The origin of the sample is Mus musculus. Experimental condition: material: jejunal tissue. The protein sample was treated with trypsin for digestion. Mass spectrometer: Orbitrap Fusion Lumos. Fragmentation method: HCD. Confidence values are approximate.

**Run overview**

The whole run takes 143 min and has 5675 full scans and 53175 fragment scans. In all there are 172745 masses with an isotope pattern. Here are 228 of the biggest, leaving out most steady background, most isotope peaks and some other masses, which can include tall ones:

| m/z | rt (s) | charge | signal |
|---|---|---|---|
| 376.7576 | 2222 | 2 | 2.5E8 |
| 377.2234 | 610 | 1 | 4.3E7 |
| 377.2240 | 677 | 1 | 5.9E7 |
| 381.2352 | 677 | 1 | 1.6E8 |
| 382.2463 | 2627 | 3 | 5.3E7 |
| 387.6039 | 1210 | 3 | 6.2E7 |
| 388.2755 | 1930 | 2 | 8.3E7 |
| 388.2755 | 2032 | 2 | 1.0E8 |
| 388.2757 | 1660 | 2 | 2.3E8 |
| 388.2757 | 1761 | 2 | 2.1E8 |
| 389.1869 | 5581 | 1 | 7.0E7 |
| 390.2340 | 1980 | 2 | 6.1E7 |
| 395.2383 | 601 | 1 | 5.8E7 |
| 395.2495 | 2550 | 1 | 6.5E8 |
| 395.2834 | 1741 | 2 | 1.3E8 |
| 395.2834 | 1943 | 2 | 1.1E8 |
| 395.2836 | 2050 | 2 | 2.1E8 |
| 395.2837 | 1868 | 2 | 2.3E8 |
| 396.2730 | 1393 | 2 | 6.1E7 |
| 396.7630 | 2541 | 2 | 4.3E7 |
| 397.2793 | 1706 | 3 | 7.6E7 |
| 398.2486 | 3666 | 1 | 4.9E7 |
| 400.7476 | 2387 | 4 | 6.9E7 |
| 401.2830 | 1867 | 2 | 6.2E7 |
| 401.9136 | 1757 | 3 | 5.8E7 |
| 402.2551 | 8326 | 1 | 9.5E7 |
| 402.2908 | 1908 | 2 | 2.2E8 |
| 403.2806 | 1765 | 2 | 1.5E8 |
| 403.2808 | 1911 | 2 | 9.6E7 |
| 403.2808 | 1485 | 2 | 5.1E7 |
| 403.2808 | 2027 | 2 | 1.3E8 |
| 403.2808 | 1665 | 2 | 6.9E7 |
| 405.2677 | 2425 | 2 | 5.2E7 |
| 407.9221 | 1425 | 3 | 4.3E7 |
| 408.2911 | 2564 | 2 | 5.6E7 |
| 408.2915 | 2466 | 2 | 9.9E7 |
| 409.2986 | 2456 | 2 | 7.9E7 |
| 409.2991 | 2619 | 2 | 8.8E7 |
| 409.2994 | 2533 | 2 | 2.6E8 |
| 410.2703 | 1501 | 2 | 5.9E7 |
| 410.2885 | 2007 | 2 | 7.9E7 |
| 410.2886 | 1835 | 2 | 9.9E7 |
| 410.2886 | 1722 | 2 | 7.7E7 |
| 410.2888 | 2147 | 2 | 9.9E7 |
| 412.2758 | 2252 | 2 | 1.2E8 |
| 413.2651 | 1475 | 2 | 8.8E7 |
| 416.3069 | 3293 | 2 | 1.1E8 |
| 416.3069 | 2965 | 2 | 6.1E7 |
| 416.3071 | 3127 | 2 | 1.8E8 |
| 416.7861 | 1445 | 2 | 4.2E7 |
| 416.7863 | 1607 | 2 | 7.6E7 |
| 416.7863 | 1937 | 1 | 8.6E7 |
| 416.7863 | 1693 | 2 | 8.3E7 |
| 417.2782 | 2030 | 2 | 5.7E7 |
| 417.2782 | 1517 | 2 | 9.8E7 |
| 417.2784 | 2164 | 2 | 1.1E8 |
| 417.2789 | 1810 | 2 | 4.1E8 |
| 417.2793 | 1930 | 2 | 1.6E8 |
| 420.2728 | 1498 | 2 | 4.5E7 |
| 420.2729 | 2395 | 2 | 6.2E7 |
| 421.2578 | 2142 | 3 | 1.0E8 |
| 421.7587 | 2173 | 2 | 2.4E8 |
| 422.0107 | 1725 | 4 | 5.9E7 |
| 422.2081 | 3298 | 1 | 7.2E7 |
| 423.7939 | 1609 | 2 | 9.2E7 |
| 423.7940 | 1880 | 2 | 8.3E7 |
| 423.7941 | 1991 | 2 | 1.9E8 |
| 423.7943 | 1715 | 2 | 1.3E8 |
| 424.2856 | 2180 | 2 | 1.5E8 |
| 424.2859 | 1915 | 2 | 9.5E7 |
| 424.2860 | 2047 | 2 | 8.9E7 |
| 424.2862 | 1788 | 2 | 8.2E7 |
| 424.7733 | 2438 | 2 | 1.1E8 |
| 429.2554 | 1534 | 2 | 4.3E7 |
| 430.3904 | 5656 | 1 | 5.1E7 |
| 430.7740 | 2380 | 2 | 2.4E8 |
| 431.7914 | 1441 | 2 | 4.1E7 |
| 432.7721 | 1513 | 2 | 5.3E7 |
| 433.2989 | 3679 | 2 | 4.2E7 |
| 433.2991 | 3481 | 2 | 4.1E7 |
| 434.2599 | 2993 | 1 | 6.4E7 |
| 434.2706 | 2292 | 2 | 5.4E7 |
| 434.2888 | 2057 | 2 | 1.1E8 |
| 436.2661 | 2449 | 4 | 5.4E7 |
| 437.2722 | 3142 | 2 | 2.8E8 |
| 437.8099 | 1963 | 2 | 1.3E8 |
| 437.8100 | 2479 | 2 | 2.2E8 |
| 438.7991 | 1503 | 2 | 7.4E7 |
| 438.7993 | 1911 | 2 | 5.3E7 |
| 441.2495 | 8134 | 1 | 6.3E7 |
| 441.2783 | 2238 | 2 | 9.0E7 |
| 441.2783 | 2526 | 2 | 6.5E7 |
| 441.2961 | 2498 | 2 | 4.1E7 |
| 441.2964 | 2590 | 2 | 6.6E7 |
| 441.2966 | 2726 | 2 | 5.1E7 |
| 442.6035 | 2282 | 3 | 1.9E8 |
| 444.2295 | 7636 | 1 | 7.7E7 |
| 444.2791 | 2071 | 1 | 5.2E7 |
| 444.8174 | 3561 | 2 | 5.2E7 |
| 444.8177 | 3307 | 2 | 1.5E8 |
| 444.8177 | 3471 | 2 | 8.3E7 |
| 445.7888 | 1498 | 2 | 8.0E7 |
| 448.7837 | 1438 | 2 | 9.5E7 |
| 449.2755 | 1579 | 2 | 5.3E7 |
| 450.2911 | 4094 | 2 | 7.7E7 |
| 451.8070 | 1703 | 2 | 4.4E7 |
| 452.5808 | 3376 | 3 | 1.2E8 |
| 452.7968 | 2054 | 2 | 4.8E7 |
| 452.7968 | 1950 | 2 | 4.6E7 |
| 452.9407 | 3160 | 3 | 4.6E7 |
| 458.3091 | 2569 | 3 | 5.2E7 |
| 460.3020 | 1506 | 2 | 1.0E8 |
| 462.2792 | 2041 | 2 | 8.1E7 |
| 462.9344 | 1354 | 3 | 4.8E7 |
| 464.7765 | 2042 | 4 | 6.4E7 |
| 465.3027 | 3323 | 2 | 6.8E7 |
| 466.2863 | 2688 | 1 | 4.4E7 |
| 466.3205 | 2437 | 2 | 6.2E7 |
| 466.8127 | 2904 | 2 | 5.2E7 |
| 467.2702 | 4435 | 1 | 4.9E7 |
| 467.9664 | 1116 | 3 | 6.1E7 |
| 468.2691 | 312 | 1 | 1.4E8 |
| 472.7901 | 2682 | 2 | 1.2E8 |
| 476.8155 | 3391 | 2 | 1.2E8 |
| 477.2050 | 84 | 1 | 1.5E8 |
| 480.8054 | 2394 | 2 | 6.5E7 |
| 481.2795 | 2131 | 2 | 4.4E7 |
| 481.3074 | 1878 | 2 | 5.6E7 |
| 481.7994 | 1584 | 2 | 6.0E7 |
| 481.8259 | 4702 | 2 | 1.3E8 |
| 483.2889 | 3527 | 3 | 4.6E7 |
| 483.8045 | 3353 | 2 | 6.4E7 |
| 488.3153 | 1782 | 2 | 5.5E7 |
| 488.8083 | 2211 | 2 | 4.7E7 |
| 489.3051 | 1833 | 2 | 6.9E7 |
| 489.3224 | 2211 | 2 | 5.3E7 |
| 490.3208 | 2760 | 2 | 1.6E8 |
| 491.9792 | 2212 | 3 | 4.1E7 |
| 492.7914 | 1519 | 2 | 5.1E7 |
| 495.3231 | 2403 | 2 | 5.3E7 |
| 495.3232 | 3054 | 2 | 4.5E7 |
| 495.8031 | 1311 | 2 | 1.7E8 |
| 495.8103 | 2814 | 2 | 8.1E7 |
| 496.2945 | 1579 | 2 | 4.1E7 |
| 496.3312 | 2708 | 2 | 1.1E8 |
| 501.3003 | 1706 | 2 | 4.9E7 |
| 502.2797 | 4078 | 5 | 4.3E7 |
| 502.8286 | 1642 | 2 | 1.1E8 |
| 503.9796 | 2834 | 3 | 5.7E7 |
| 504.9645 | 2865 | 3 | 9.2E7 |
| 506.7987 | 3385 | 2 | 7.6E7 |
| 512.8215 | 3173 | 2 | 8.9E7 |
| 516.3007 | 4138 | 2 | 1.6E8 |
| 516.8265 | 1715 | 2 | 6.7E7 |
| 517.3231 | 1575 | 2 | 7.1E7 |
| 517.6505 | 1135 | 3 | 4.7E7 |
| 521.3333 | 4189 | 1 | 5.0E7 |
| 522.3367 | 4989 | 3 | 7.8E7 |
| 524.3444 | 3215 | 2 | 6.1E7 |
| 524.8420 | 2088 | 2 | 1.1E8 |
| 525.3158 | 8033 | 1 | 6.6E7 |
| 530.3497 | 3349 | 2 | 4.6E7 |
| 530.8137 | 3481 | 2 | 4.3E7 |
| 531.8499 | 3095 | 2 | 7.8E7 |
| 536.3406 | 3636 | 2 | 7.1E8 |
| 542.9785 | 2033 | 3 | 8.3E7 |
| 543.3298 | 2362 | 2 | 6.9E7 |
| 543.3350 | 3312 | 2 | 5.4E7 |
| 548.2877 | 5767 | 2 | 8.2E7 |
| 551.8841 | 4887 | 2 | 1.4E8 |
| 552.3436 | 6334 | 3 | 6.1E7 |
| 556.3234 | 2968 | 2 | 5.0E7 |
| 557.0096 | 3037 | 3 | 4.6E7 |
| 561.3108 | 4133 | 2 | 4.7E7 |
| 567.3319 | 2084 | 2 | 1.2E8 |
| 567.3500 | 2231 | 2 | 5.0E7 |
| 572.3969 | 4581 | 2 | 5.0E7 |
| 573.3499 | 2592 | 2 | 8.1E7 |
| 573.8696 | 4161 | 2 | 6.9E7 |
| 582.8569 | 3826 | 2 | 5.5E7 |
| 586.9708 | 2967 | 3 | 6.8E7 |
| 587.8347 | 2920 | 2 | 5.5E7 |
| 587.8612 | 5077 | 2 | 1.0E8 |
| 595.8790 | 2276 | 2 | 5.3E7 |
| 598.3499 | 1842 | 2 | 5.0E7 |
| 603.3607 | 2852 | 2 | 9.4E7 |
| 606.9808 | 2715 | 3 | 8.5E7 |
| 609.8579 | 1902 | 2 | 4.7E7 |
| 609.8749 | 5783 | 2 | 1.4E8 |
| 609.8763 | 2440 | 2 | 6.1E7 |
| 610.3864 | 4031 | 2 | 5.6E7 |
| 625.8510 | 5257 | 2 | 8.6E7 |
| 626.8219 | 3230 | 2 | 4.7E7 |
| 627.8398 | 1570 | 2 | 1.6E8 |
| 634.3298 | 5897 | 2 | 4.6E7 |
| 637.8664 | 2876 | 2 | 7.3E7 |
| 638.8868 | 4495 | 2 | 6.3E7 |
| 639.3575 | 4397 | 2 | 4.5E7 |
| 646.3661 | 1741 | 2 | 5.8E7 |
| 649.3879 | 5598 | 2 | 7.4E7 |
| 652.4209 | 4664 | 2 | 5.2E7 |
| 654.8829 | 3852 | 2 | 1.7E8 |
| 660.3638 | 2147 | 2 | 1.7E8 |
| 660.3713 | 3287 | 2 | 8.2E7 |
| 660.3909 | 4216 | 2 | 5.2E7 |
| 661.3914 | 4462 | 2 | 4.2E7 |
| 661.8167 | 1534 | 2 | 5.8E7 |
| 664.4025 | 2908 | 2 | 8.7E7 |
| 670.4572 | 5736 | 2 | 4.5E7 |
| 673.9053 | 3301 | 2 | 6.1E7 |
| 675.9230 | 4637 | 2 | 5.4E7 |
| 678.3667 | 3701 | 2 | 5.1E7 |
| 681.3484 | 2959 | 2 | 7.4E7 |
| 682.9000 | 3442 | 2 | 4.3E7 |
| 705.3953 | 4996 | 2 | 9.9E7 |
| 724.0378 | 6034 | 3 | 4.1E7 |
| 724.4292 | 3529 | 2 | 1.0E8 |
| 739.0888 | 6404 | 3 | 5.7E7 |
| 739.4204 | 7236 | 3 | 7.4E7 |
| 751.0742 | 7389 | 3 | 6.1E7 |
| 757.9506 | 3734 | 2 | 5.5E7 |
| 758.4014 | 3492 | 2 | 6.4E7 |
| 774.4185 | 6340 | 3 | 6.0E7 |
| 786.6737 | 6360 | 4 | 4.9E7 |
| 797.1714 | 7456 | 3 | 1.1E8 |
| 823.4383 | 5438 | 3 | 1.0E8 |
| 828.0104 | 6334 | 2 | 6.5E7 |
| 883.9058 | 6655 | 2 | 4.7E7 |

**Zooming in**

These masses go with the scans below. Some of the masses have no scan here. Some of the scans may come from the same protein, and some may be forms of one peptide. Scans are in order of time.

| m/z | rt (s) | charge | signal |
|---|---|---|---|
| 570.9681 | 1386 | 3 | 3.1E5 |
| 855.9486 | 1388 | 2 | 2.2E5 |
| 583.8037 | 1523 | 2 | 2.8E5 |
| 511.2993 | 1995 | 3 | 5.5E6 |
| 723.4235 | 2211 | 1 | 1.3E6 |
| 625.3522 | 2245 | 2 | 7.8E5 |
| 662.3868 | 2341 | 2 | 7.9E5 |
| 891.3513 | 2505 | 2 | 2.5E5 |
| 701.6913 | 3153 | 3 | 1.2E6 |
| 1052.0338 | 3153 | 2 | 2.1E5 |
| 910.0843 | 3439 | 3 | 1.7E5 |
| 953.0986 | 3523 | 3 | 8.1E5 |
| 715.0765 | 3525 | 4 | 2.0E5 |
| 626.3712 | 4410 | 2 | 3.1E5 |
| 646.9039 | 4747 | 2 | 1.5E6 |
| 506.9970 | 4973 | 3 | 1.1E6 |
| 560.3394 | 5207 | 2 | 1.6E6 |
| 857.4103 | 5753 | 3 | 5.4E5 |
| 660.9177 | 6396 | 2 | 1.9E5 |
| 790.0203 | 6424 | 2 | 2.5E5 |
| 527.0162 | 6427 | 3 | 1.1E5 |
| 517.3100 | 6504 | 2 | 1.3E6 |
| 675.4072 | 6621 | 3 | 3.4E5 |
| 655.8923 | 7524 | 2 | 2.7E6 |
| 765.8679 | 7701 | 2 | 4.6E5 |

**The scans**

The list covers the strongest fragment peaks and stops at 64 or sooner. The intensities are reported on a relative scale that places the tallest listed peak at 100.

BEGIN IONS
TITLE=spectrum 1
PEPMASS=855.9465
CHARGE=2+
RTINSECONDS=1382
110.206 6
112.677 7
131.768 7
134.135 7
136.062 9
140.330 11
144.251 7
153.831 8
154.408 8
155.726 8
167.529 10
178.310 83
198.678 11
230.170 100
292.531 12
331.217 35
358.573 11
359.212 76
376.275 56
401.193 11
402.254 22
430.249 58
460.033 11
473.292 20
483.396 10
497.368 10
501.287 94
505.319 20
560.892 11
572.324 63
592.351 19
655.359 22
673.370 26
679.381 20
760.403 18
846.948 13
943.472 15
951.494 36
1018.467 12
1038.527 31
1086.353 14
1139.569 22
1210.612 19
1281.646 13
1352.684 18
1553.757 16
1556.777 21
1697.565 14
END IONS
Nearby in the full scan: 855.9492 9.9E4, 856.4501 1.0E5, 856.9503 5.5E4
Fragment matches: 376.275 = y1 +K[TMT6plex], 505.319 = y2 +E, 592.351 = y3 +S, 679.381 = y4 +S, 951.494 = y8, 1038.527 = y9 +S, 1139.569 = y10 +T, 1210.612 = y11 +A, 1281.646 = y12 +A, 1352.684 = y13 +A, 359.212 = b1 +[TMT6plex]-E, 430.249 = b2 +A, 501.287 = b3 +A, 572.324 = b4 +A, 673.370 = b5 +T, 760.403 = b6 +S, 655.359 = b5-H2O, 943.472 = b9-H2O, 331.217 = a1, 402.254 = a2, 473.292 = a3, 846.948 = prec-H2O++, 230.170 = whole tag
Peptide: [TMT6plex]-EAAATSGGSASSEK[TMT6plex]
P(correct): 99%
Source protein: Electron transfer flavoprotein subunit alpha, mitochondrial (Etfa, Q99LC5)

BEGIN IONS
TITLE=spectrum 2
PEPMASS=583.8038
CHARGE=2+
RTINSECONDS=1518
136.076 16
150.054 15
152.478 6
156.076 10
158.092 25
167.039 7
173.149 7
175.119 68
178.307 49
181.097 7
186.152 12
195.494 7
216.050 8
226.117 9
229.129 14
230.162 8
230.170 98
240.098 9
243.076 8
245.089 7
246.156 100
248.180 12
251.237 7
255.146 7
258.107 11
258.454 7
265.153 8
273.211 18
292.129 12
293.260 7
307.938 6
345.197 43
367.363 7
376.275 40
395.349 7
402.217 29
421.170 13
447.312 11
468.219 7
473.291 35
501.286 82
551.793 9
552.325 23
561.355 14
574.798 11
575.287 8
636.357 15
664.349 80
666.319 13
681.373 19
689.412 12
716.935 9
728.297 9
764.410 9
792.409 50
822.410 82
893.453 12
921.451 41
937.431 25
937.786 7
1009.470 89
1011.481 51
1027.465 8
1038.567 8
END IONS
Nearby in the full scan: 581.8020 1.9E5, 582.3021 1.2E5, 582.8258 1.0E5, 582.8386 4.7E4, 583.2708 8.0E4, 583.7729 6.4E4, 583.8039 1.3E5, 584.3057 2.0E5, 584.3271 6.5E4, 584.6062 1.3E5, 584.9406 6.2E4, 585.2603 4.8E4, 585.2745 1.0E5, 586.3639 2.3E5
Fragment matches: 175.119 = y1 +R, 246.156 = y2 +A, 666.319 = y5 +YQE, 822.410 = y7 +GV, 345.197 = b1 +[TMT6plex]-D, 402.217 = b2 +G, 501.286 = b3 +V, 664.349 = b4 +Y, 792.409 = b5 +Q, 921.451 = b6 +E, 158.092 = y1-NH3, 229.129 = y2-NH3, 473.291 = a3, 636.357 = a4, 764.410 = a5, 893.453 = a6, 574.798 = prec-H2O++, 575.287 = prec-NH3++, 240.098 = QE-H2O internal, 258.107 = QE internal, 292.129 = YQ internal, 421.170 = YQE internal, 136.076 = immonium Y, 230.170 = whole tag
Peptide: [TMT6plex]-DGVYQEAR
P(correct): 99%
Source protein: Isoform 2 of Butyrophilin-like protein 2 (Btnl2, O70355-2) (or a close relative)

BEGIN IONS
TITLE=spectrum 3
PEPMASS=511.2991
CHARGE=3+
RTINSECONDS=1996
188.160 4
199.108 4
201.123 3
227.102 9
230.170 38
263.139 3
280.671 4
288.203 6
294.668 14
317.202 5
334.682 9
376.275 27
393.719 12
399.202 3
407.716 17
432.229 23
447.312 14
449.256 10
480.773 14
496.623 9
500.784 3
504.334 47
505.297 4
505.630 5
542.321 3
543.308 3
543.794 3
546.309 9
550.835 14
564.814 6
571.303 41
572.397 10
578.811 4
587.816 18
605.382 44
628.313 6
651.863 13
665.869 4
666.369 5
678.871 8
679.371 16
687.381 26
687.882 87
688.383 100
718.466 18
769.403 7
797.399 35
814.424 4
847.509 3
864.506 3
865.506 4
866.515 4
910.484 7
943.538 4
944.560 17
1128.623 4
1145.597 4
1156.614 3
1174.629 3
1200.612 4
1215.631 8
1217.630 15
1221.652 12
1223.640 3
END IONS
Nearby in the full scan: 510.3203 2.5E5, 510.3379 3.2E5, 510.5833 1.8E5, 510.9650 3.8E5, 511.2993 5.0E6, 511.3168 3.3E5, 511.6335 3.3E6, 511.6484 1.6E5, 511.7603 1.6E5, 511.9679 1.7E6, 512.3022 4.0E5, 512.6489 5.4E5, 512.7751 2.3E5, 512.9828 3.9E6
Fragment matches: 376.275 = y1 +K[TMT6plex], 447.312 = y2 +A, 504.334 = y3 +G, 605.382 = y4 +T, 718.466 = y5 +L, 847.509 = y6 +E, 944.560 = y7 +P, 550.835 = y8++ +R, 317.202 = b1 +[TMT6plex]-S, 432.229 = b2 +D, 294.668 = b3++ +R, 814.424 = b5 +PE, 407.716 = b5++, 1156.614 = b9, 578.811 = b9++, 542.321 = y8-NH3++, 571.303 = b3-NH3, 334.682 = b4-NH3++, 797.399 = b5-NH3, 399.202 = b5-NH3++, 910.484 = b6-NH3, 1128.623 = a9, 505.297 = prec-H2O+++, 199.108 = PE-CO internal, 227.102 = PE internal, 230.170 = whole tag, 505.630 = prec-H2O+++ iso1
Peptide: [TMT6plex]-SDRPELTGAK[TMT6plex]
P(correct): 99%
Source protein: Electron transfer flavoprotein subunit alpha, mitochondrial (Etfa, Q99LC5)

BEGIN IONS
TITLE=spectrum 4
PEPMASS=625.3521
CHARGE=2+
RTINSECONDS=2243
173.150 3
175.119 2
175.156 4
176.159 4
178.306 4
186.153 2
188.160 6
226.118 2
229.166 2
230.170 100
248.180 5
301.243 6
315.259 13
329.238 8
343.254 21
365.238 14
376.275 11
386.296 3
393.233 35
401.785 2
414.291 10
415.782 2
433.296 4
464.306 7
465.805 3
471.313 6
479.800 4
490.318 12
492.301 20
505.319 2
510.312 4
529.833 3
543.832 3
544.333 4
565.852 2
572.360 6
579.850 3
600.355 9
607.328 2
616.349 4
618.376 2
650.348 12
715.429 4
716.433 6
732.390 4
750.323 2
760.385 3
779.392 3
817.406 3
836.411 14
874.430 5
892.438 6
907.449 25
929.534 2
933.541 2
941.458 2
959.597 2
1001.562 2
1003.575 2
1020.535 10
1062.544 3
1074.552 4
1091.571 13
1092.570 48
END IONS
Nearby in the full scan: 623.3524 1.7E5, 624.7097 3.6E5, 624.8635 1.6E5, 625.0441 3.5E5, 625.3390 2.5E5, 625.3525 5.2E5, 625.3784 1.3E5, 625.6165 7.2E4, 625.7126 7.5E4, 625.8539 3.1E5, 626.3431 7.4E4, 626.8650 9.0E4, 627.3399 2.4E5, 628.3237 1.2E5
Fragment matches: 376.275 = y1 +K[TMT6plex], 433.296 = y2 +G, 490.318 = y3 +G, 650.348 = y4 +C[Carbamidomethyl], 779.392 = y5 +E, 836.411 = y6 +G, 907.449 = y7 +A, 343.254 = b1 +[TMT6plex]-L, 414.291 = b2 +A, 471.313 = b3 +G, 600.355 = b4 +E, 760.385 = b5 +C[Carbamidomethyl], 817.406 = b6 +G, 874.430 = b7 +G, 315.259 = a1, 386.296 = a2, 572.360 = a4, 732.390 = a5, 616.349 = prec-H2O++, 230.170 = whole tag
Peptide: [TMT6plex]-LAGEC[Carbamidomethyl]GGK[TMT6plex]
P(correct): 99%
Source protein: Delta-1-pyrroline-5-carboxylate dehydrogenase, mitochondrial (Aldh4a1, Q8CHT0)

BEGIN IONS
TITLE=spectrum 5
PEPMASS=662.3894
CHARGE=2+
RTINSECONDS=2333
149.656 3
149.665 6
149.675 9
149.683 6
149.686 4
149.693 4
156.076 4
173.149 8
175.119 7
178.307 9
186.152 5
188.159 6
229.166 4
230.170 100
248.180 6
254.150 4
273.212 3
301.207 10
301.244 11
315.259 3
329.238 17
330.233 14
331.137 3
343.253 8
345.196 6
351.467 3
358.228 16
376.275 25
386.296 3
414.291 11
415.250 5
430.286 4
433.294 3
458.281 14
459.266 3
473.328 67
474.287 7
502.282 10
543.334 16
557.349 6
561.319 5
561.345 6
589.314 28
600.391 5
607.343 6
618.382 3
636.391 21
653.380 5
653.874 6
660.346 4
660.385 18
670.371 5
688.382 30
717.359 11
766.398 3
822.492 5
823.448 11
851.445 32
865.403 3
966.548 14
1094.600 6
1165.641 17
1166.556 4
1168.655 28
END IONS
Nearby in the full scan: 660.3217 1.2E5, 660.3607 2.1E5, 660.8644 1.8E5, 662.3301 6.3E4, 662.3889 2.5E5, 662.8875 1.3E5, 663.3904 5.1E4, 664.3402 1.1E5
Fragment matches: 376.275 = y1 +K[TMT6plex], 473.328 = y2 +P, 636.391 = y3 +Y, 822.492 = y5 +SV, 966.548 = y7 +GS, 358.228 = b1 +[TMT6plex]-Q, 415.250 = b2 +G, 502.282 = b3 +S, 589.314 = b4 +S, 688.382 = b5 +V, 851.445 = b6 +Y, 618.382 = y3-H2O, 670.371 = b5-H2O, 330.233 = a1, 474.287 = a3, 561.319 = a4, 660.385 = a5, 823.448 = a6, 653.380 = prec-H2O++, 653.874 = prec-NH3++, 230.170 = whole tag
Peptide: [TMT6plex]-QGSSVYPK[TMT6plex]
P(correct): 99%
Source protein: Tetraspanin-8 (Tspan8, Q8R3G9)

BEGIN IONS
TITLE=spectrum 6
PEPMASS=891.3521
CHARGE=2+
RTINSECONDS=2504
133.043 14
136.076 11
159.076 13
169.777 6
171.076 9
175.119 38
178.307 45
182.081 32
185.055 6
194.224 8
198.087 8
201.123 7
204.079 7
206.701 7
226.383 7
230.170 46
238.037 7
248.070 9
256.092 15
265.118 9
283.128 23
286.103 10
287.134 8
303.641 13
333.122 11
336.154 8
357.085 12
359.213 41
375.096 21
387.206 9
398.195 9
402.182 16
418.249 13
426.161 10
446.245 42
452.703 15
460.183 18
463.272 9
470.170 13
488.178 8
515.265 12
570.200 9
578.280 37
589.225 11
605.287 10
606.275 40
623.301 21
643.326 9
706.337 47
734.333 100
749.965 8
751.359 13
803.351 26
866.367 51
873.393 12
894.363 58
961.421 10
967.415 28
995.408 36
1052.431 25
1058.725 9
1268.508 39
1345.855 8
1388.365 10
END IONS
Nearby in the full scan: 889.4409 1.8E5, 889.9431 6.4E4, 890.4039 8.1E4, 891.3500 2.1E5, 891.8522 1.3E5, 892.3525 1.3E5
Fragment matches: 182.081 = y1 +Y, 283.128 = y2 +T, 359.213 = b1 +[TMT6plex]-E, 446.245 = b2 +S, 606.275 = b3 +C[Carbamidomethyl], 734.333 = b4 +Q, 894.363 = b5 +C[Carbamidomethyl], 995.408 = b6 +T, 1052.431 = b7 +G, 1268.508 = b9 +TD, 265.118 = y2-H2O, 336.154 = y3-H2O, 418.249 = a2, 578.280 = a3, 706.337 = a4, 866.367 = a5, 967.415 = a6, 159.076 = TG internal, 248.070 = SC[Carbamidomethyl] internal, 333.122 = C[Carbamidomethyl]AT internal, 133.043 = immonium C(cam), 136.076 = immonium Y, 230.170 = whole tag
Peptide: [TMT6plex]-ESC[Carbamidomethyl]QC[Carbamidomethyl]TGTDC[Carbamidomethyl]ATY
P(correct): 99%
Source protein: Tetraspanin-8 (Tspan8, Q8R3G9)

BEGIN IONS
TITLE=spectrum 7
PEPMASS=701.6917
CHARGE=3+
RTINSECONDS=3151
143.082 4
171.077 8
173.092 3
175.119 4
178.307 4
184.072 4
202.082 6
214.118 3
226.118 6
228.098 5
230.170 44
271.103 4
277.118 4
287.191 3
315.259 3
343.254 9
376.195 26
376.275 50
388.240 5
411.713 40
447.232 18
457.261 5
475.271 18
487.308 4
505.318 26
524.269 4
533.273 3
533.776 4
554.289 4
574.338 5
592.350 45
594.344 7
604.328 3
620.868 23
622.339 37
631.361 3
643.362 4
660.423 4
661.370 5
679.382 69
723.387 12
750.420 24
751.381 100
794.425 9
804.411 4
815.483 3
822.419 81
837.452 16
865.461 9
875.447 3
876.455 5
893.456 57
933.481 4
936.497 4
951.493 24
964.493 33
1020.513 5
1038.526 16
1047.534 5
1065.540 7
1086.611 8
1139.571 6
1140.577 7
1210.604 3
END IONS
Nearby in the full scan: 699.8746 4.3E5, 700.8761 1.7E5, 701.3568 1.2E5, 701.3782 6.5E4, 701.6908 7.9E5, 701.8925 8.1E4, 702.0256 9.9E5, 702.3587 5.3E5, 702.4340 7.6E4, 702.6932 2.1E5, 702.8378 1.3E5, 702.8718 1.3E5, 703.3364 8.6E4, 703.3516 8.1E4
Against scan 1, this peptide measures about 392.17 Da heavier. The peaks in common include scan 1's y1, y2, y3, y4, y8, y9, y10 and y11. Moved by the same mass: that scan's b1 to 751.381 (b5 here), b2 to 822.419 (b6 here), b3 to 893.456 (b7 here), b4 to 964.493 (b8 here), b5 to 1065.540 (b9 here).
Fragment matches: 376.275 = y1 +K[TMT6plex], 505.318 = y2 +E, 592.350 = y3 +S, 679.382 = y4 +S, 750.420 = y5 +A, 837.452 = y6 +S, 951.493 = y8 +GG, 1038.526 = y9 +S, 1139.571 = y10 +T, 1210.604 = y11 +A, 287.191 = b1 +[TMT6plex]-G, 388.240 = b2 +T, 475.271 = b3 +S, 622.339 = b4 +F, 751.381 = b5 +E, 822.419 = b6 +A, 893.456 = b7 +A, 964.493 = b8 +A, 1065.540 = b9 +T, 487.308 = y2-H2O, 574.338 = y3-H2O, 661.370 = y4-H2O, 876.455 = y7-H2O, 933.481 = y8-H2O, 1020.513 = y9-H2O, 457.261 = b3-H2O, 604.328 = b4-H2O, 804.411 = b6-H2O, 875.447 = b7-H2O, 1047.534 = b9-H2O, 594.344 = a4, 723.387 = a5, 794.425 = a6, 865.461 = a7, 936.497 = a8, 143.082 = AA internal, 173.092 = AT internal, 184.072 = SGG-H2O internal, 202.082 = SGG internal, 214.118 = AAA internal, 277.118 = FE internal, 230.170 = whole tag, 1140.577 = y10 iso1
Peptide: [TMT6plex]-GTSFEAAATSGGSASSEK[TMT6plex]
P(correct): 99%
Source protein: Electron transfer flavoprotein subunit alpha, mitochondrial (Etfa, Q99LC5)

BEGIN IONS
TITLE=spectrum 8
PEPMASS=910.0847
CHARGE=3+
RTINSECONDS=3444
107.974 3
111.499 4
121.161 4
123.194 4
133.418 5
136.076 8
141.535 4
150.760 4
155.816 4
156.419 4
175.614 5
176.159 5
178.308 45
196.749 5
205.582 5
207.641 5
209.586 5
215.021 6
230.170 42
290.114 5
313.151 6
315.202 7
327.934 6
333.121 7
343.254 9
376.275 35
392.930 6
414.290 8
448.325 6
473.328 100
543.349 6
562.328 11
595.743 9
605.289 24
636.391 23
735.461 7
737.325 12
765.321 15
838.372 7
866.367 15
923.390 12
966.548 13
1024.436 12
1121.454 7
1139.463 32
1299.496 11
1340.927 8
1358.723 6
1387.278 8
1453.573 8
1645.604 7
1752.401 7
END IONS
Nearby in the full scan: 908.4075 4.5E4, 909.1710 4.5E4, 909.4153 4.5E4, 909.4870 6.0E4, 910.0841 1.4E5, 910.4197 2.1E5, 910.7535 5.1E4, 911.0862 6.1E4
Against scan 5, the neutral mass is about 1404.47 Da heavier. The peaks in common include that scan's y1, y2, y3 and y7.
Fragment matches: 376.275 = y1 +K[TMT6plex], 473.328 = y2 +P, 636.391 = y3 +Y, 735.461 = y4 +V, 966.548 = y7 +GSS, 1358.723 = y10 +TYQ, 605.289 = b3 +[TMT6plex]-SC[Carbamidomethyl]Q, 765.321 = b4 +C[Carbamidomethyl], 866.367 = b5 +T, 923.390 = b6 +G, 1024.436 = b7 +T, 1139.463 = b8 +D, 1299.496 = b9 +C[Carbamidomethyl], 1121.454 = b8-H2O, 1453.573 = b11-H2O, 737.325 = a4, 838.372 = a5, 333.121 = C[Carbamidomethyl]AT internal, 136.076 = immonium Y, 230.170 = whole tag
Peptide: [TMT6plex]-SC[Carbamidomethyl]QC[Carbamidomethyl]TGTDC[Carbamidomethyl]ATYQGSSVYPK[TMT6plex]
P(correct): 99%
Source protein: Tetraspanin-8 (Tspan8, Q8R3G9)

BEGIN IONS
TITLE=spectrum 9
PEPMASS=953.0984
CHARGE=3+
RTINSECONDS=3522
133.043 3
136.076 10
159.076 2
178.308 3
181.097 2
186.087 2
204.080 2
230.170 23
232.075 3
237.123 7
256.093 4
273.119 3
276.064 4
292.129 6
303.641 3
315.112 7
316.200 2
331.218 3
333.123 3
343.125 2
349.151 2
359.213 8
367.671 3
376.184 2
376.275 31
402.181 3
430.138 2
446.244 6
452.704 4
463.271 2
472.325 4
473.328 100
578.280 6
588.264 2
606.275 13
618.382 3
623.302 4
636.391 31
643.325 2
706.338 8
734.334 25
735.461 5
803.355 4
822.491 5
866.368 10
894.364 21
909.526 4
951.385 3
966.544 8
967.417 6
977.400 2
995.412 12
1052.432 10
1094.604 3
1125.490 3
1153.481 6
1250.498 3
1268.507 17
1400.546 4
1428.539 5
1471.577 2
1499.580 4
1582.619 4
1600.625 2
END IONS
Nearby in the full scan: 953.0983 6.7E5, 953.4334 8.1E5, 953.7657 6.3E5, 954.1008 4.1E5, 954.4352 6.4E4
Relative to scan 8, this peptide measures about 129.04 Da heavier. Recurring here: that scan's y1, y2, y3, y4 and y7. Moved by the same mass: scan 8's b3 to 734.334 (b4 here), b4 to 894.364 (b5 here), b5 to 995.412 (b6 here), b6 to 1052.432 (b7 here), b7 to 1153.481 (b8 here).
Fragment matches: 376.275 = y1 +K[TMT6plex], 473.328 = y2 +P, 636.391 = y3 +Y, 735.461 = y4 +V, 822.491 = y5 +S, 909.526 = y6 +S, 966.544 = y7 +G, 1094.604 = y8 +Q, 359.213 = b1 +[TMT6plex]-E, 446.244 = b2 +S, 606.275 = b3 +C[Carbamidomethyl], 734.334 = b4 +Q, 894.364 = b5 +C[Carbamidomethyl], 995.412 = b6 +T, 1052.432 = b7 +G, 1153.481 = b8 +T, 1268.507 = b9 +D, 1428.539 = b10 +C[Carbamidomethyl], 1499.580 = b11 +A, 1600.625 = b12 +T, 618.382 = y3-H2O, 588.264 = b3-H2O, 977.400 = b6-H2O, 1250.498 = b9-H2O, 1582.619 = b12-H2O, 331.218 = a1, 578.280 = a3, 706.338 = a4, 866.368 = a5, 967.417 = a6, 1125.490 = a8, 1400.546 = a10, 1471.577 = a11, 159.076 = TG internal, 186.087 = QG internal, 204.080 = C[Carbamidomethyl]A-CO internal, 232.075 = C[Carbamidomethyl]A internal, 273.119 = QGS internal, 276.064 = DC[Carbamidomethyl] internal, 292.129 = YQ internal, 315.112 = C[Carbamidomethyl]AT-H2O internal, 333.123 = C[Carbamidomethyl]AT internal, 349.151 = YQG internal, 133.043 = immonium C(cam), 136.076 = immonium Y, 230.170 = whole tag
Peptide: [TMT6plex]-ESC[Carbamidomethyl]QC[Carbamidomethyl]TGTDC[Carbamidomethyl]ATYQGSSVYPK[TMT6plex]
P(correct): 99%
Source protein: Tetraspanin-8 (Tspan8, Q8R3G9)

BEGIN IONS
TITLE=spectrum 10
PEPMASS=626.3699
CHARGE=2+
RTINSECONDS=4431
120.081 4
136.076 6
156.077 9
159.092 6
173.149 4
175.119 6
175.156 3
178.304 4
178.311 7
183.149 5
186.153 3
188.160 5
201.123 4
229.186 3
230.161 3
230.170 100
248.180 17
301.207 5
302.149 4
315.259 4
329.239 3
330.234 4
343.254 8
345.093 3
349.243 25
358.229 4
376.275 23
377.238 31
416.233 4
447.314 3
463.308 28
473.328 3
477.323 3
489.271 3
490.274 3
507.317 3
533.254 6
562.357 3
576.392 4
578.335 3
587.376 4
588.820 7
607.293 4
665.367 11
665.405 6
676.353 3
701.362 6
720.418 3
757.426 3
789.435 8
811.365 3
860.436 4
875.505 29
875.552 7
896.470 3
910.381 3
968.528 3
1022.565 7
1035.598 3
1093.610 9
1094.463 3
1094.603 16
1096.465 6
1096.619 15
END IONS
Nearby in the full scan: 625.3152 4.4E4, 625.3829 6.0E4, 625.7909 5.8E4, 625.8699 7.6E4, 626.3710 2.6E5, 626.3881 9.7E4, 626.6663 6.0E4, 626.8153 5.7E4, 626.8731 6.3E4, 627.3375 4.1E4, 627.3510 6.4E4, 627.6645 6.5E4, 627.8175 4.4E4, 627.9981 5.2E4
Fragment matches: 376.275 = y1 +K[TMT6plex], 463.308 = y2 +S, 578.335 = y3 +D, 665.367 = y4 +S, 875.505 = y6 +PL, 377.238 = b1 +[TMT6plex]-F, 587.376 = b3 +PL, 789.435 = b5 +SD, 349.243 = a1, 120.081 = immonium F, 230.170 = whole tag
Peptide: [TMT6plex]-FPLSDSK[TMT6plex]
P(correct): 98%
Source protein: Isoform 2 of Butyrophilin-like protein 2 (Btnl2, O70355-2) (or a close relative)

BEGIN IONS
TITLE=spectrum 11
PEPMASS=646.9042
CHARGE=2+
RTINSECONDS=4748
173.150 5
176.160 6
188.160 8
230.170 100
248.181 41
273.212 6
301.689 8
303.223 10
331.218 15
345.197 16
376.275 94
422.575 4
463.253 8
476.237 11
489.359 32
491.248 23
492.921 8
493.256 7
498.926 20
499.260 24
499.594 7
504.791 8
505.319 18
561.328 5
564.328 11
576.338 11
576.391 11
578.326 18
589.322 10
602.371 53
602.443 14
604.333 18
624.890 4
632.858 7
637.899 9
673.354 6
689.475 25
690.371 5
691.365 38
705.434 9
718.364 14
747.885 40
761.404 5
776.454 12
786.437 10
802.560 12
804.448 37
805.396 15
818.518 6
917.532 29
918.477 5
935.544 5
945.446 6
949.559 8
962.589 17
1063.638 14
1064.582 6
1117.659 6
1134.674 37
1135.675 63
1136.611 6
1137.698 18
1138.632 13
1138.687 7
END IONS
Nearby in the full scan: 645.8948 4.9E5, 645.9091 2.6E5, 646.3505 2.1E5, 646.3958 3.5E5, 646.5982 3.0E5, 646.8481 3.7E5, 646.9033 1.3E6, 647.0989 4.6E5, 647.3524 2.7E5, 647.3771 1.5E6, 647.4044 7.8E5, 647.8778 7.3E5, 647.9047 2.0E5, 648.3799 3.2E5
Fragment matches: 376.275 = y1 +K[TMT6plex], 489.359 = y2 +I, 602.443 = y3 +L, 689.475 = y4 +S, 802.560 = y5 +L, 962.589 = y6 +C[Carbamidomethyl], 331.218 = b1 +[TMT6plex]-T, 491.248 = b2 +C[Carbamidomethyl], 604.333 = b3 +L, 691.365 = b4 +S, 804.448 = b5 +L, 917.532 = b6 +I, 673.354 = b4-H2O, 786.437 = b5-H2O, 303.223 = a1, 463.253 = a2, 576.338 = a3, 776.454 = a5, 637.899 = prec-H2O++, 230.170 = whole tag
Peptide: [TMT6plex]-TC[Carbamidomethyl]LSLIK[TMT6plex]
P(correct): 99%
Source protein: Tetraspanin-8 (Tspan8, Q8R3G9)

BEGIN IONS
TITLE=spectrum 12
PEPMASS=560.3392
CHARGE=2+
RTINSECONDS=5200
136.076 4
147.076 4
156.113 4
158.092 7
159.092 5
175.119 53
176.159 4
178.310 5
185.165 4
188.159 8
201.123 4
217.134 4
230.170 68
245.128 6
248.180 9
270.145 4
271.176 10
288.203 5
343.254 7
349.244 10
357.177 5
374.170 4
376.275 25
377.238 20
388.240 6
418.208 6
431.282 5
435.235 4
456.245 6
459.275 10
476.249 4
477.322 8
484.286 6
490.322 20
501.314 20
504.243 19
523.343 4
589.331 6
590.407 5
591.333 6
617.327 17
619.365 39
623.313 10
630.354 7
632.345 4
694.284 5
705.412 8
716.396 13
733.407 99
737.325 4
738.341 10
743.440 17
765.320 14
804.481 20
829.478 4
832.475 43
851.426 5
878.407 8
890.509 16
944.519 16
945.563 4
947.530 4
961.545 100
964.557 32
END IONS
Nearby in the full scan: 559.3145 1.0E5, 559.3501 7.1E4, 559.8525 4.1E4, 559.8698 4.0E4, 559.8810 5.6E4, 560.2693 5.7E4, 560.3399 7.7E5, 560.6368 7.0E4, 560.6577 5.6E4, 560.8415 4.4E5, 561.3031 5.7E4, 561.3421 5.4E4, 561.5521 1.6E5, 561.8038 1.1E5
Fragment matches: 175.119 = y1 +R, 288.203 = y2 +L, 630.354 = y5 +QDV, 743.440 = y6 +L, 377.238 = b1 +[TMT6plex]-F, 490.322 = b2 +L, 733.407 = b4 +QD, 832.475 = b5 +V, 945.563 = b6 +L, 158.092 = y1-NH3, 271.176 = y2-NH3, 484.286 = y4-H2O, 349.244 = a1, 705.412 = a4, 804.481 = a5, 357.177 = LQD internal, 456.245 = LQDV internal, 230.170 = whole tag
Peptide: [TMT6plex]-FLQDVLR
P(correct): 85%
Source protein: DBF4-type zinc finger-containing protein 2 homolog (Zdbf2, Q5SS00)
Further peaks fit a co-eluting peptide: [TMT6plex]-C[Carbamidomethyl]C[Carbamidomethyl]SGAIIVLTK[TMT6plex], charge 3, m/z 560.66; its peaks: 376.275 = y1, 477.322 = y2, 590.407 = y3, 694.284 = b4, 765.320 = b5, 878.407 = b6

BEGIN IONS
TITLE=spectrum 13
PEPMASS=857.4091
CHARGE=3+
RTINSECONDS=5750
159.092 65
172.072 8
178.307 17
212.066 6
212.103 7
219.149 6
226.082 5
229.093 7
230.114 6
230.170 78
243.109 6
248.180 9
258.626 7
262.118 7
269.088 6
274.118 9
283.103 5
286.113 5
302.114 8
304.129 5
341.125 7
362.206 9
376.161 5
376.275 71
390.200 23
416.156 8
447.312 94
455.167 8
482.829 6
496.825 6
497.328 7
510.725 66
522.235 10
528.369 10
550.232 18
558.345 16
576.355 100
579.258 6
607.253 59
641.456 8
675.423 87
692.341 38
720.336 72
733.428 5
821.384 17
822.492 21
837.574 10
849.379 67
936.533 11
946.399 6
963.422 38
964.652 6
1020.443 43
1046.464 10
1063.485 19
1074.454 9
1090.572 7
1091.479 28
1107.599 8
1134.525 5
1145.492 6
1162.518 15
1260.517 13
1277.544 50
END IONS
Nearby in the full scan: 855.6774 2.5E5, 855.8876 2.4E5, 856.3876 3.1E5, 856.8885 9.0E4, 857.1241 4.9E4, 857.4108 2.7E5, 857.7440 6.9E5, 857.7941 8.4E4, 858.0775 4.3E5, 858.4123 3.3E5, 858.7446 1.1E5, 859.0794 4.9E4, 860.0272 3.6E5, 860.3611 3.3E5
Fragment matches: 376.275 = y1 +K[TMT6plex], 447.312 = y2 +A, 576.355 = y3 +E, 675.423 = y4 +V, 822.492 = y5 +F, 936.533 = y6 +N, 1107.599 = y8 +GN, 390.200 = b1 +[TMT6plex]-C[Carbamidomethyl], 550.232 = b2 +C[Carbamidomethyl], 607.253 = b3 +G, 720.336 = b4 +L, 849.379 = b5 +E, 963.422 = b6 +N, 1020.443 = b7 +G, 1091.479 = b8 +A, 1162.518 = b9 +A, 1277.544 = b10 +D, 558.345 = y3-H2O, 1090.572 = y8-NH3, 946.399 = b6-NH3, 1074.454 = b8-NH3, 1145.492 = b9-NH3, 1260.517 = b10-NH3, 362.206 = a1, 522.235 = a2, 579.258 = a3, 692.341 = a4, 821.384 = a5, 1063.485 = a8, 1134.525 = a9, 172.072 = NG internal, 229.093 = NN internal, 243.109 = NGA internal, 262.118 = NF internal, 274.118 = DW-CO internal, 286.113 = GNN internal, 302.114 = DW internal, 376.161 = NNF internal, 159.092 = immonium W, 230.170 = whole tag
Peptide: [TMT6plex]-C[Carbamidomethyl]C[Carbamidomethyl]GLENGAADWGNNFVEAK[TMT6plex]
P(correct): 99%
Source protein: Tetraspanin-8 (Tspan8, Q8R3G9)

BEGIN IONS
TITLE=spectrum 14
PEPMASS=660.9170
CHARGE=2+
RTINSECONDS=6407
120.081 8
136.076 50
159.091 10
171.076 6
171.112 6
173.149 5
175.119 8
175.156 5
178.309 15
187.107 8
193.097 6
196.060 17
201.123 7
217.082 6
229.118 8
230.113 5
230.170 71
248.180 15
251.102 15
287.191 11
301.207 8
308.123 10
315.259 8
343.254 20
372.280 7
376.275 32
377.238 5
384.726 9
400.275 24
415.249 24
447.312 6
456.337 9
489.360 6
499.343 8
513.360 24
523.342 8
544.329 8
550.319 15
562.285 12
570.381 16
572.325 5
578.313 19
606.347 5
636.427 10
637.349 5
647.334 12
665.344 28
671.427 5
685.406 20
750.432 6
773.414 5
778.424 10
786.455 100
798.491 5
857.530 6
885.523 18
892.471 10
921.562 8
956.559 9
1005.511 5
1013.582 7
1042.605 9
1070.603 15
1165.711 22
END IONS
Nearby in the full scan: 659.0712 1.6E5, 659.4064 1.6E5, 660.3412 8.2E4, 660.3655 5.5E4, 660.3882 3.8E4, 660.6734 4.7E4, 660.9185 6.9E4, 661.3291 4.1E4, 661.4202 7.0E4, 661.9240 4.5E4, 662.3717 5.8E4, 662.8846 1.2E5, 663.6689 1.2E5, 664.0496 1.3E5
Fragment matches: 376.275 = y1 +K[TMT6plex], 523.342 = y2 +F, 636.427 = y3 +L, 921.562 = y6 +VAD, 287.191 = b1 +[TMT6plex]-G, 400.275 = b2 +I, 499.343 = b3 +V, 570.381 = b4 +A, 685.406 = b5 +D, 798.491 = b6 +L, 372.280 = a2, 120.081 = immonium F, 230.170 = whole tag
Peptide: [TMT6plex]-GIVADLFK[TMT6plex]
P(correct): 99%
Source protein: Electron transfer flavoprotein subunit alpha, mitochondrial (Etfa, Q99LC5)

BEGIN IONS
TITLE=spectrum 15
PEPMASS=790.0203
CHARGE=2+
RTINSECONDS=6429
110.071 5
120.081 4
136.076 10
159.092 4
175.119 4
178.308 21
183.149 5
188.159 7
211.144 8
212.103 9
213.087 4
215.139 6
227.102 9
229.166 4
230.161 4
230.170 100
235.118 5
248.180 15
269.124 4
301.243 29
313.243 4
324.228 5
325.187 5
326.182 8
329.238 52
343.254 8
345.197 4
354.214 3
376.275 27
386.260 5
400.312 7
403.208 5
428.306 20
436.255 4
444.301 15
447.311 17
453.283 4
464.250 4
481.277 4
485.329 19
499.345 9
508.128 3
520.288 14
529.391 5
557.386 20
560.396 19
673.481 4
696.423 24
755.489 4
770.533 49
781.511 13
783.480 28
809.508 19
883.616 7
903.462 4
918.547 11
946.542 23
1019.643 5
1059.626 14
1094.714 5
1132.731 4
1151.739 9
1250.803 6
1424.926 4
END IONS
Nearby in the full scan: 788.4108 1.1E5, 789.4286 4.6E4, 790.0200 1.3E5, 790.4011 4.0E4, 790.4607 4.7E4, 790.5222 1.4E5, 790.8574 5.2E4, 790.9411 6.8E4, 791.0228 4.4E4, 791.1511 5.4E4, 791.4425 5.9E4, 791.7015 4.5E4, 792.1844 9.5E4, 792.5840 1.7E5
Fragment matches: 376.275 = y1 +K[TMT6plex], 447.311 = y2 +A, 560.396 = y3 +L, 673.481 = y4 +I, 770.533 = y5 +P, 883.616 = y6 +L, 1094.714 = y8 +PN, 1151.739 = y9 +G, 1250.803 = y10 +V, 329.238 = b1 +[TMT6plex]-V, 428.306 = b2 +V, 485.329 = b3 +G, 696.423 = b5 +PN, 809.508 = b6 +L, 1019.643 = b8 +PI, 1132.731 = b9 +L, 301.243 = a1, 400.312 = a2, 781.511 = prec-NH3++, 183.149 = LP-CO internal, 211.144 = LP internal, 212.103 = PN internal, 269.124 = GPN internal, 324.228 = LPI internal, 325.187 = PNL internal, 230.170 = whole tag
Peptide: [TMT6plex]-VVGPNLPILAK[TMT6plex]
P(correct): 99%
Source protein: Isoform 2 of Butyrophilin-like protein 2 (Btnl2, O70355-2) (or a close relative)

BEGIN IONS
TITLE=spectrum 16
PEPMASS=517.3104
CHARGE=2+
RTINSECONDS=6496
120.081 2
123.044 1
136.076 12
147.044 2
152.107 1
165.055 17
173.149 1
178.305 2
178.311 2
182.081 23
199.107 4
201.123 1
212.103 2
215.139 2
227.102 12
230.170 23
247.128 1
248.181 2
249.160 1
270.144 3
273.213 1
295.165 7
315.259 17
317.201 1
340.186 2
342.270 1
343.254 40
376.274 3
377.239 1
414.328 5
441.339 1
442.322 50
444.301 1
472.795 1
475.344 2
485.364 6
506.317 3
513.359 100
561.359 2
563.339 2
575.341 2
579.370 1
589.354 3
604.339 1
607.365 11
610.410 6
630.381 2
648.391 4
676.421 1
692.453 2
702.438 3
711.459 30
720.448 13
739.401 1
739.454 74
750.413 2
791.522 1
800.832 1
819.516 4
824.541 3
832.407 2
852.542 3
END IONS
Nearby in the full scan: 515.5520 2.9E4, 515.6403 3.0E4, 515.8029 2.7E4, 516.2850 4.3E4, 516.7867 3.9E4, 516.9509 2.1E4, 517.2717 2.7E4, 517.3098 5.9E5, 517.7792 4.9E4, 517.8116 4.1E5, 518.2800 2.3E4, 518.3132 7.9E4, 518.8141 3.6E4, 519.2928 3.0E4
Fragment matches: 182.081 = y1 +Y, 295.165 = y2 +L, 343.254 = b1 +[TMT6plex]-I, 442.322 = b2 +V, 513.359 = b3 +A, 610.410 = b4 +P, 739.454 = b5 +E, 852.542 = b6 +L, 315.259 = a1, 414.328 = a2, 485.364 = a3, 711.459 = a5, 824.541 = a6, 199.107 = PE-CO internal, 227.102 = PE internal, 340.186 = PEL internal, 136.076 = immonium Y, 230.170 = whole tag
Peptide: [TMT6plex]-IVAPELY
P(correct): 98%
Source protein: Electron transfer flavoprotein subunit alpha, mitochondrial (Etfa, Q99LC5)

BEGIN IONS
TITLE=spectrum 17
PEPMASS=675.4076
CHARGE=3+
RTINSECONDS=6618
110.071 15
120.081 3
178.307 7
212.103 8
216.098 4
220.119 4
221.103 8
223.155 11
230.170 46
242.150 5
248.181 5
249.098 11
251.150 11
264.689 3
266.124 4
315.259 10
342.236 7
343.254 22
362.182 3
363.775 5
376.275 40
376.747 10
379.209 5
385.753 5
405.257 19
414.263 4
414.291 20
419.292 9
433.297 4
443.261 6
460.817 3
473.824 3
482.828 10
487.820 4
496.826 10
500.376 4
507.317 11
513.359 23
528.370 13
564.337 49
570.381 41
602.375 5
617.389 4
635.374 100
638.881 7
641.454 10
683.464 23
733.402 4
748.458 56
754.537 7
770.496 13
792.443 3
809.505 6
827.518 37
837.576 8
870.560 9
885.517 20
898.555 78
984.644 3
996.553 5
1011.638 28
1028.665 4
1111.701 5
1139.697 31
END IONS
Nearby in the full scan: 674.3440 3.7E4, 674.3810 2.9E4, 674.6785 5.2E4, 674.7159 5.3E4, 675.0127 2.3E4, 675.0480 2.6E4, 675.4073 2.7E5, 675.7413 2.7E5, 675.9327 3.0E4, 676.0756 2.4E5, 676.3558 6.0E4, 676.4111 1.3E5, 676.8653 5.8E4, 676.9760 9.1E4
Fragment matches: 376.275 = y1 +K[TMT6plex], 507.317 = y2 +M, 564.337 = y3 +G, 635.374 = y4 +A, 748.458 = y5 +L, 885.517 = y6 +H, 443.261 = y6++, 343.254 = b1 +[TMT6plex]-I, 414.291 = b2 +A, 513.359 = b3 +V, 570.381 = b4 +G, 683.464 = b5 +I, 770.496 = b6 +S, 827.518 = b7 +G, 898.555 = b8 +A, 1011.638 = b9 +I, 1139.697 = b10 +Q, 638.881 = b11++ +H, 996.553 = y7-NH3, 809.505 = b7-H2O, 315.259 = a1, 870.560 = a8, 1111.701 = a10, 216.098 = SGA internal, 223.155 = HL-CO internal, 242.150 = IQ internal, 251.150 = HL internal, 266.124 = QH internal, 379.209 = IQH internal, 110.071 = immonium H, 230.170 = whole tag
Peptide: [TMT6plex]-IAVGISGAIQHLAGMK[TMT6plex]
P(correct): 99%
Source protein: Electron transfer flavoprotein subunit alpha, mitochondrial (Etfa, Q99LC5)

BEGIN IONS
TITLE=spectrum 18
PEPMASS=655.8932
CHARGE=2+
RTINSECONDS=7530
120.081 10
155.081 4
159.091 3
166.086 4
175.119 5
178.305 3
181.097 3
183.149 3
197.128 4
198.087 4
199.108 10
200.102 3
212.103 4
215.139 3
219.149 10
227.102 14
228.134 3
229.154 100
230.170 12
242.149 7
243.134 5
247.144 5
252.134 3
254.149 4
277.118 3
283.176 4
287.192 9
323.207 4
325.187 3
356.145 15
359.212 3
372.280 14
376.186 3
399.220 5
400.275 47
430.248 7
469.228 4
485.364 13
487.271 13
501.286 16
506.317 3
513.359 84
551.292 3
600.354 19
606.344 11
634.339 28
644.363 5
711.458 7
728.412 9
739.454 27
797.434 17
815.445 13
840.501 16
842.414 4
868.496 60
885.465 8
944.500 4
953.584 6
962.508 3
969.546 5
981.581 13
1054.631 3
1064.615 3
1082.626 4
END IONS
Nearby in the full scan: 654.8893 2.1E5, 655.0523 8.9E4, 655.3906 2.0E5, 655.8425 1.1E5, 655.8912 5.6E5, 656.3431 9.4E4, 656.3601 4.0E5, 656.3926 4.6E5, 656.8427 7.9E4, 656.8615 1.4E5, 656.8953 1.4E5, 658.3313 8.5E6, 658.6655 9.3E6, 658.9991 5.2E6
Fragment matches: 229.154 = y2 +PL, 287.192 = b1 +[TMT6plex]-G, 400.275 = b2 +L, 513.359 = b3 +L, 739.454 = b5 +PE, 868.496 = b6 +E, 981.581 = b7 +L, 1082.626 = b8 +T, 1064.615 = b8-H2O, 372.280 = a2, 485.364 = a3, 711.458 = a5, 840.501 = a6, 953.584 = a7, 1054.631 = a8, 181.097 = TP-H2O internal, 197.128 = LT-H2O internal, 199.108 = TP internal, 215.139 = LT internal, 227.102 = PE internal, 243.134 = EL internal, 356.145 = PEE internal, 469.228 = LPEE internal, 230.170 = whole tag
Peptide: [TMT6plex]-GLLPEELTPL
P(correct): 99%
Source protein: Electron transfer flavoprotein subunit alpha, mitochondrial (Etfa, Q99LC5)

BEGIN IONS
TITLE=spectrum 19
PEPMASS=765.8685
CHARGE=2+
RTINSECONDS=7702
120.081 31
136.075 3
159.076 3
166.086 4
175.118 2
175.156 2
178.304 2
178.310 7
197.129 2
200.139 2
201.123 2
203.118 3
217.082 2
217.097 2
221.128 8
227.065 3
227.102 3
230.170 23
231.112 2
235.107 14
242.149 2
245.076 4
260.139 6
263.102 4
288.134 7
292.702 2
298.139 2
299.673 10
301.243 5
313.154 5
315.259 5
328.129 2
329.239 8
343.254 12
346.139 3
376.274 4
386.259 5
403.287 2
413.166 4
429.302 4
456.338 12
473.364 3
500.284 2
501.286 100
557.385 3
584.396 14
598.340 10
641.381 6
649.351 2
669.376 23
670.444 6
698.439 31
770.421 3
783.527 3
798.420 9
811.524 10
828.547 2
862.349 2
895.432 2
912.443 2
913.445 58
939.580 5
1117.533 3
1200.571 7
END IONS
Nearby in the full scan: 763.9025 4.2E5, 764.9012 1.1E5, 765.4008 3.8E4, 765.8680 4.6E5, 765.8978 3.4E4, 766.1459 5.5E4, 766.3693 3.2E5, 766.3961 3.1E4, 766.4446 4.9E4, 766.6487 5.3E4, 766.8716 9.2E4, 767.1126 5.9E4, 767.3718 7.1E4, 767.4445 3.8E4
Fragment matches: 166.086 = y1 +F, 313.154 = y2 +F, 329.239 = b1 +[TMT6plex]-V, 386.259 = b2 +G, 501.286 = b3 +D, 598.340 = b4 +P, 669.376 = b5 +A, 798.420 = b6 +E, 913.445 = b7 +D, 1117.533 = b9 +FG, 895.432 = b7-H2O, 1200.571 = b10-H2O, 301.243 = a1, 641.381 = a5, 770.421 = a6, 159.076 = GT internal, 217.082 = ED-CO internal, 227.065 = ED-H2O internal, 235.107 = DF-CO internal, 245.076 = ED internal, 263.102 = DF internal, 298.139 = PAE internal, 413.166 = DPAE internal, 120.081 = immonium F, 230.170 = whole tag
Peptide: [TMT6plex]-VGDPAEDFGTFF
P(correct): 99%
Source protein: Delta-1-pyrroline-5-carboxylate dehydrogenase, mitochondrial (Aldh4a1, Q8CHT0)

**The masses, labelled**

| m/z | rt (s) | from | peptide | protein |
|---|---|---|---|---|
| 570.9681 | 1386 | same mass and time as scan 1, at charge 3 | [TMT6plex]-EAAATSGGSASSEK[TMT6plex] | Etfa |
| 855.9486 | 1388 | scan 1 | [TMT6plex]-EAAATSGGSASSEK[TMT6plex] | Etfa |
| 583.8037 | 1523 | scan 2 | [TMT6plex]-DGVYQEAR | Btnl2 (or a close relative) |
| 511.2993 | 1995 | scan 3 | [TMT6plex]-SDRPELTGAK[TMT6plex] | Etfa |
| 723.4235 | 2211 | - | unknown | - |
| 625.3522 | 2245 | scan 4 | [TMT6plex]-LAGEC[Carbamidomethyl]GGK[TMT6plex] | Aldh4a1 |
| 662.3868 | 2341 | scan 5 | [TMT6plex]-QGSSVYPK[TMT6plex] | Tspan8 |
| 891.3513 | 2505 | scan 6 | [TMT6plex]-ESC[Carbamidomethyl]QC[Carbamidomethyl]TGTDC[Carbamidomethyl]ATY | Tspan8 |
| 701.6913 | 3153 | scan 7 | [TMT6plex]-GTSFEAAATSGGSASSEK[TMT6plex] | Etfa |
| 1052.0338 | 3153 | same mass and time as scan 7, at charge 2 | [TMT6plex]-GTSFEAAATSGGSASSEK[TMT6plex] | Etfa |
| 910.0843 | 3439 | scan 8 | [TMT6plex]-SC[Carbamidomethyl]QC[Carbamidomethyl]TGTDC[Carbamidomethyl]ATYQGSSVYPK[TMT6plex] | Tspan8 |
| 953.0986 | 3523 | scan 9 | [TMT6plex]-ESC[Carbamidomethyl]QC[Carbamidomethyl]TGTDC[Carbamidomethyl]ATYQGSSVYPK[TMT6plex] | Tspan8 |
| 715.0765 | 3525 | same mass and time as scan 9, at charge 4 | [TMT6plex]-ESC[Carbamidomethyl]QC[Carbamidomethyl]TGTDC[Carbamidomethyl]ATYQGSSVYPK[TMT6plex] | Tspan8 |
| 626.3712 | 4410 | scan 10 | [TMT6plex]-FPLSDSK[TMT6plex] | Btnl2 (or a close relative) |
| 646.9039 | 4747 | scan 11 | [TMT6plex]-TC[Carbamidomethyl]LSLIK[TMT6plex] | Tspan8 |
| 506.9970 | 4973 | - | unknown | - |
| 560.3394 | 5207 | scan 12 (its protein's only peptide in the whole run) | [TMT6plex]-FLQDVLR | Zdbf2 (rests on one peptide) |
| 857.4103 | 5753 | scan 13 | [TMT6plex]-C[Carbamidomethyl]C[Carbamidomethyl]GLENGAADWGNNFVEAK[TMT6plex] | Tspan8 |
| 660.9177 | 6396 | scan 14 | [TMT6plex]-GIVADLFK[TMT6plex] | Etfa |
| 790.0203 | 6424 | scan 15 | [TMT6plex]-VVGPNLPILAK[TMT6plex] | Btnl2 (or a close relative) |
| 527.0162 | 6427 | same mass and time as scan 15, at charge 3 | [TMT6plex]-VVGPNLPILAK[TMT6plex] | Btnl2 (or a close relative) |
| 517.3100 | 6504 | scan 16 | [TMT6plex]-IVAPELY | Etfa |
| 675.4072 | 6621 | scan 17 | [TMT6plex]-IAVGISGAIQHLAGMK[TMT6plex] | Etfa |
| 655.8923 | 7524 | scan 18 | [TMT6plex]-GLLPEELTPL | Etfa |
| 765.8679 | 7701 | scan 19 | [TMT6plex]-VGDPAEDFGTFF | Aldh4a1 |

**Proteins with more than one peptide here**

- Scans 1, 3, 7, 14, 16, 17 and 18: 7 peptides of Electron transfer flavoprotein subunit alpha, mitochondrial (Etfa, Q99LC5). These scans cover residues 86-95, 170-187, 207-216, 269-291 and 314-321 of its 333 residues.
- Scans 2, 10 and 15: 3 peptides of Isoform 2 of Butyrophilin-like protein 2 (Btnl2, O70355-2). These scans cover residues 31-41, 346-353 and 449-455 of its 514 residues. Each could also come from a close relative.
- Scans 4 and 19: 2 peptides of Delta-1-pyrroline-5-carboxylate dehydrogenase, mitochondrial (Aldh4a1, Q8CHT0). These scans cover residues 310-317 and 376-387 of its 562 residues.
- Scans 5, 6, 8, 9, 11 and 13: 6 peptides of Tetraspanin-8 (Tspan8, Q8R3G9). These scans cover residues 151-197 of its 235 residues.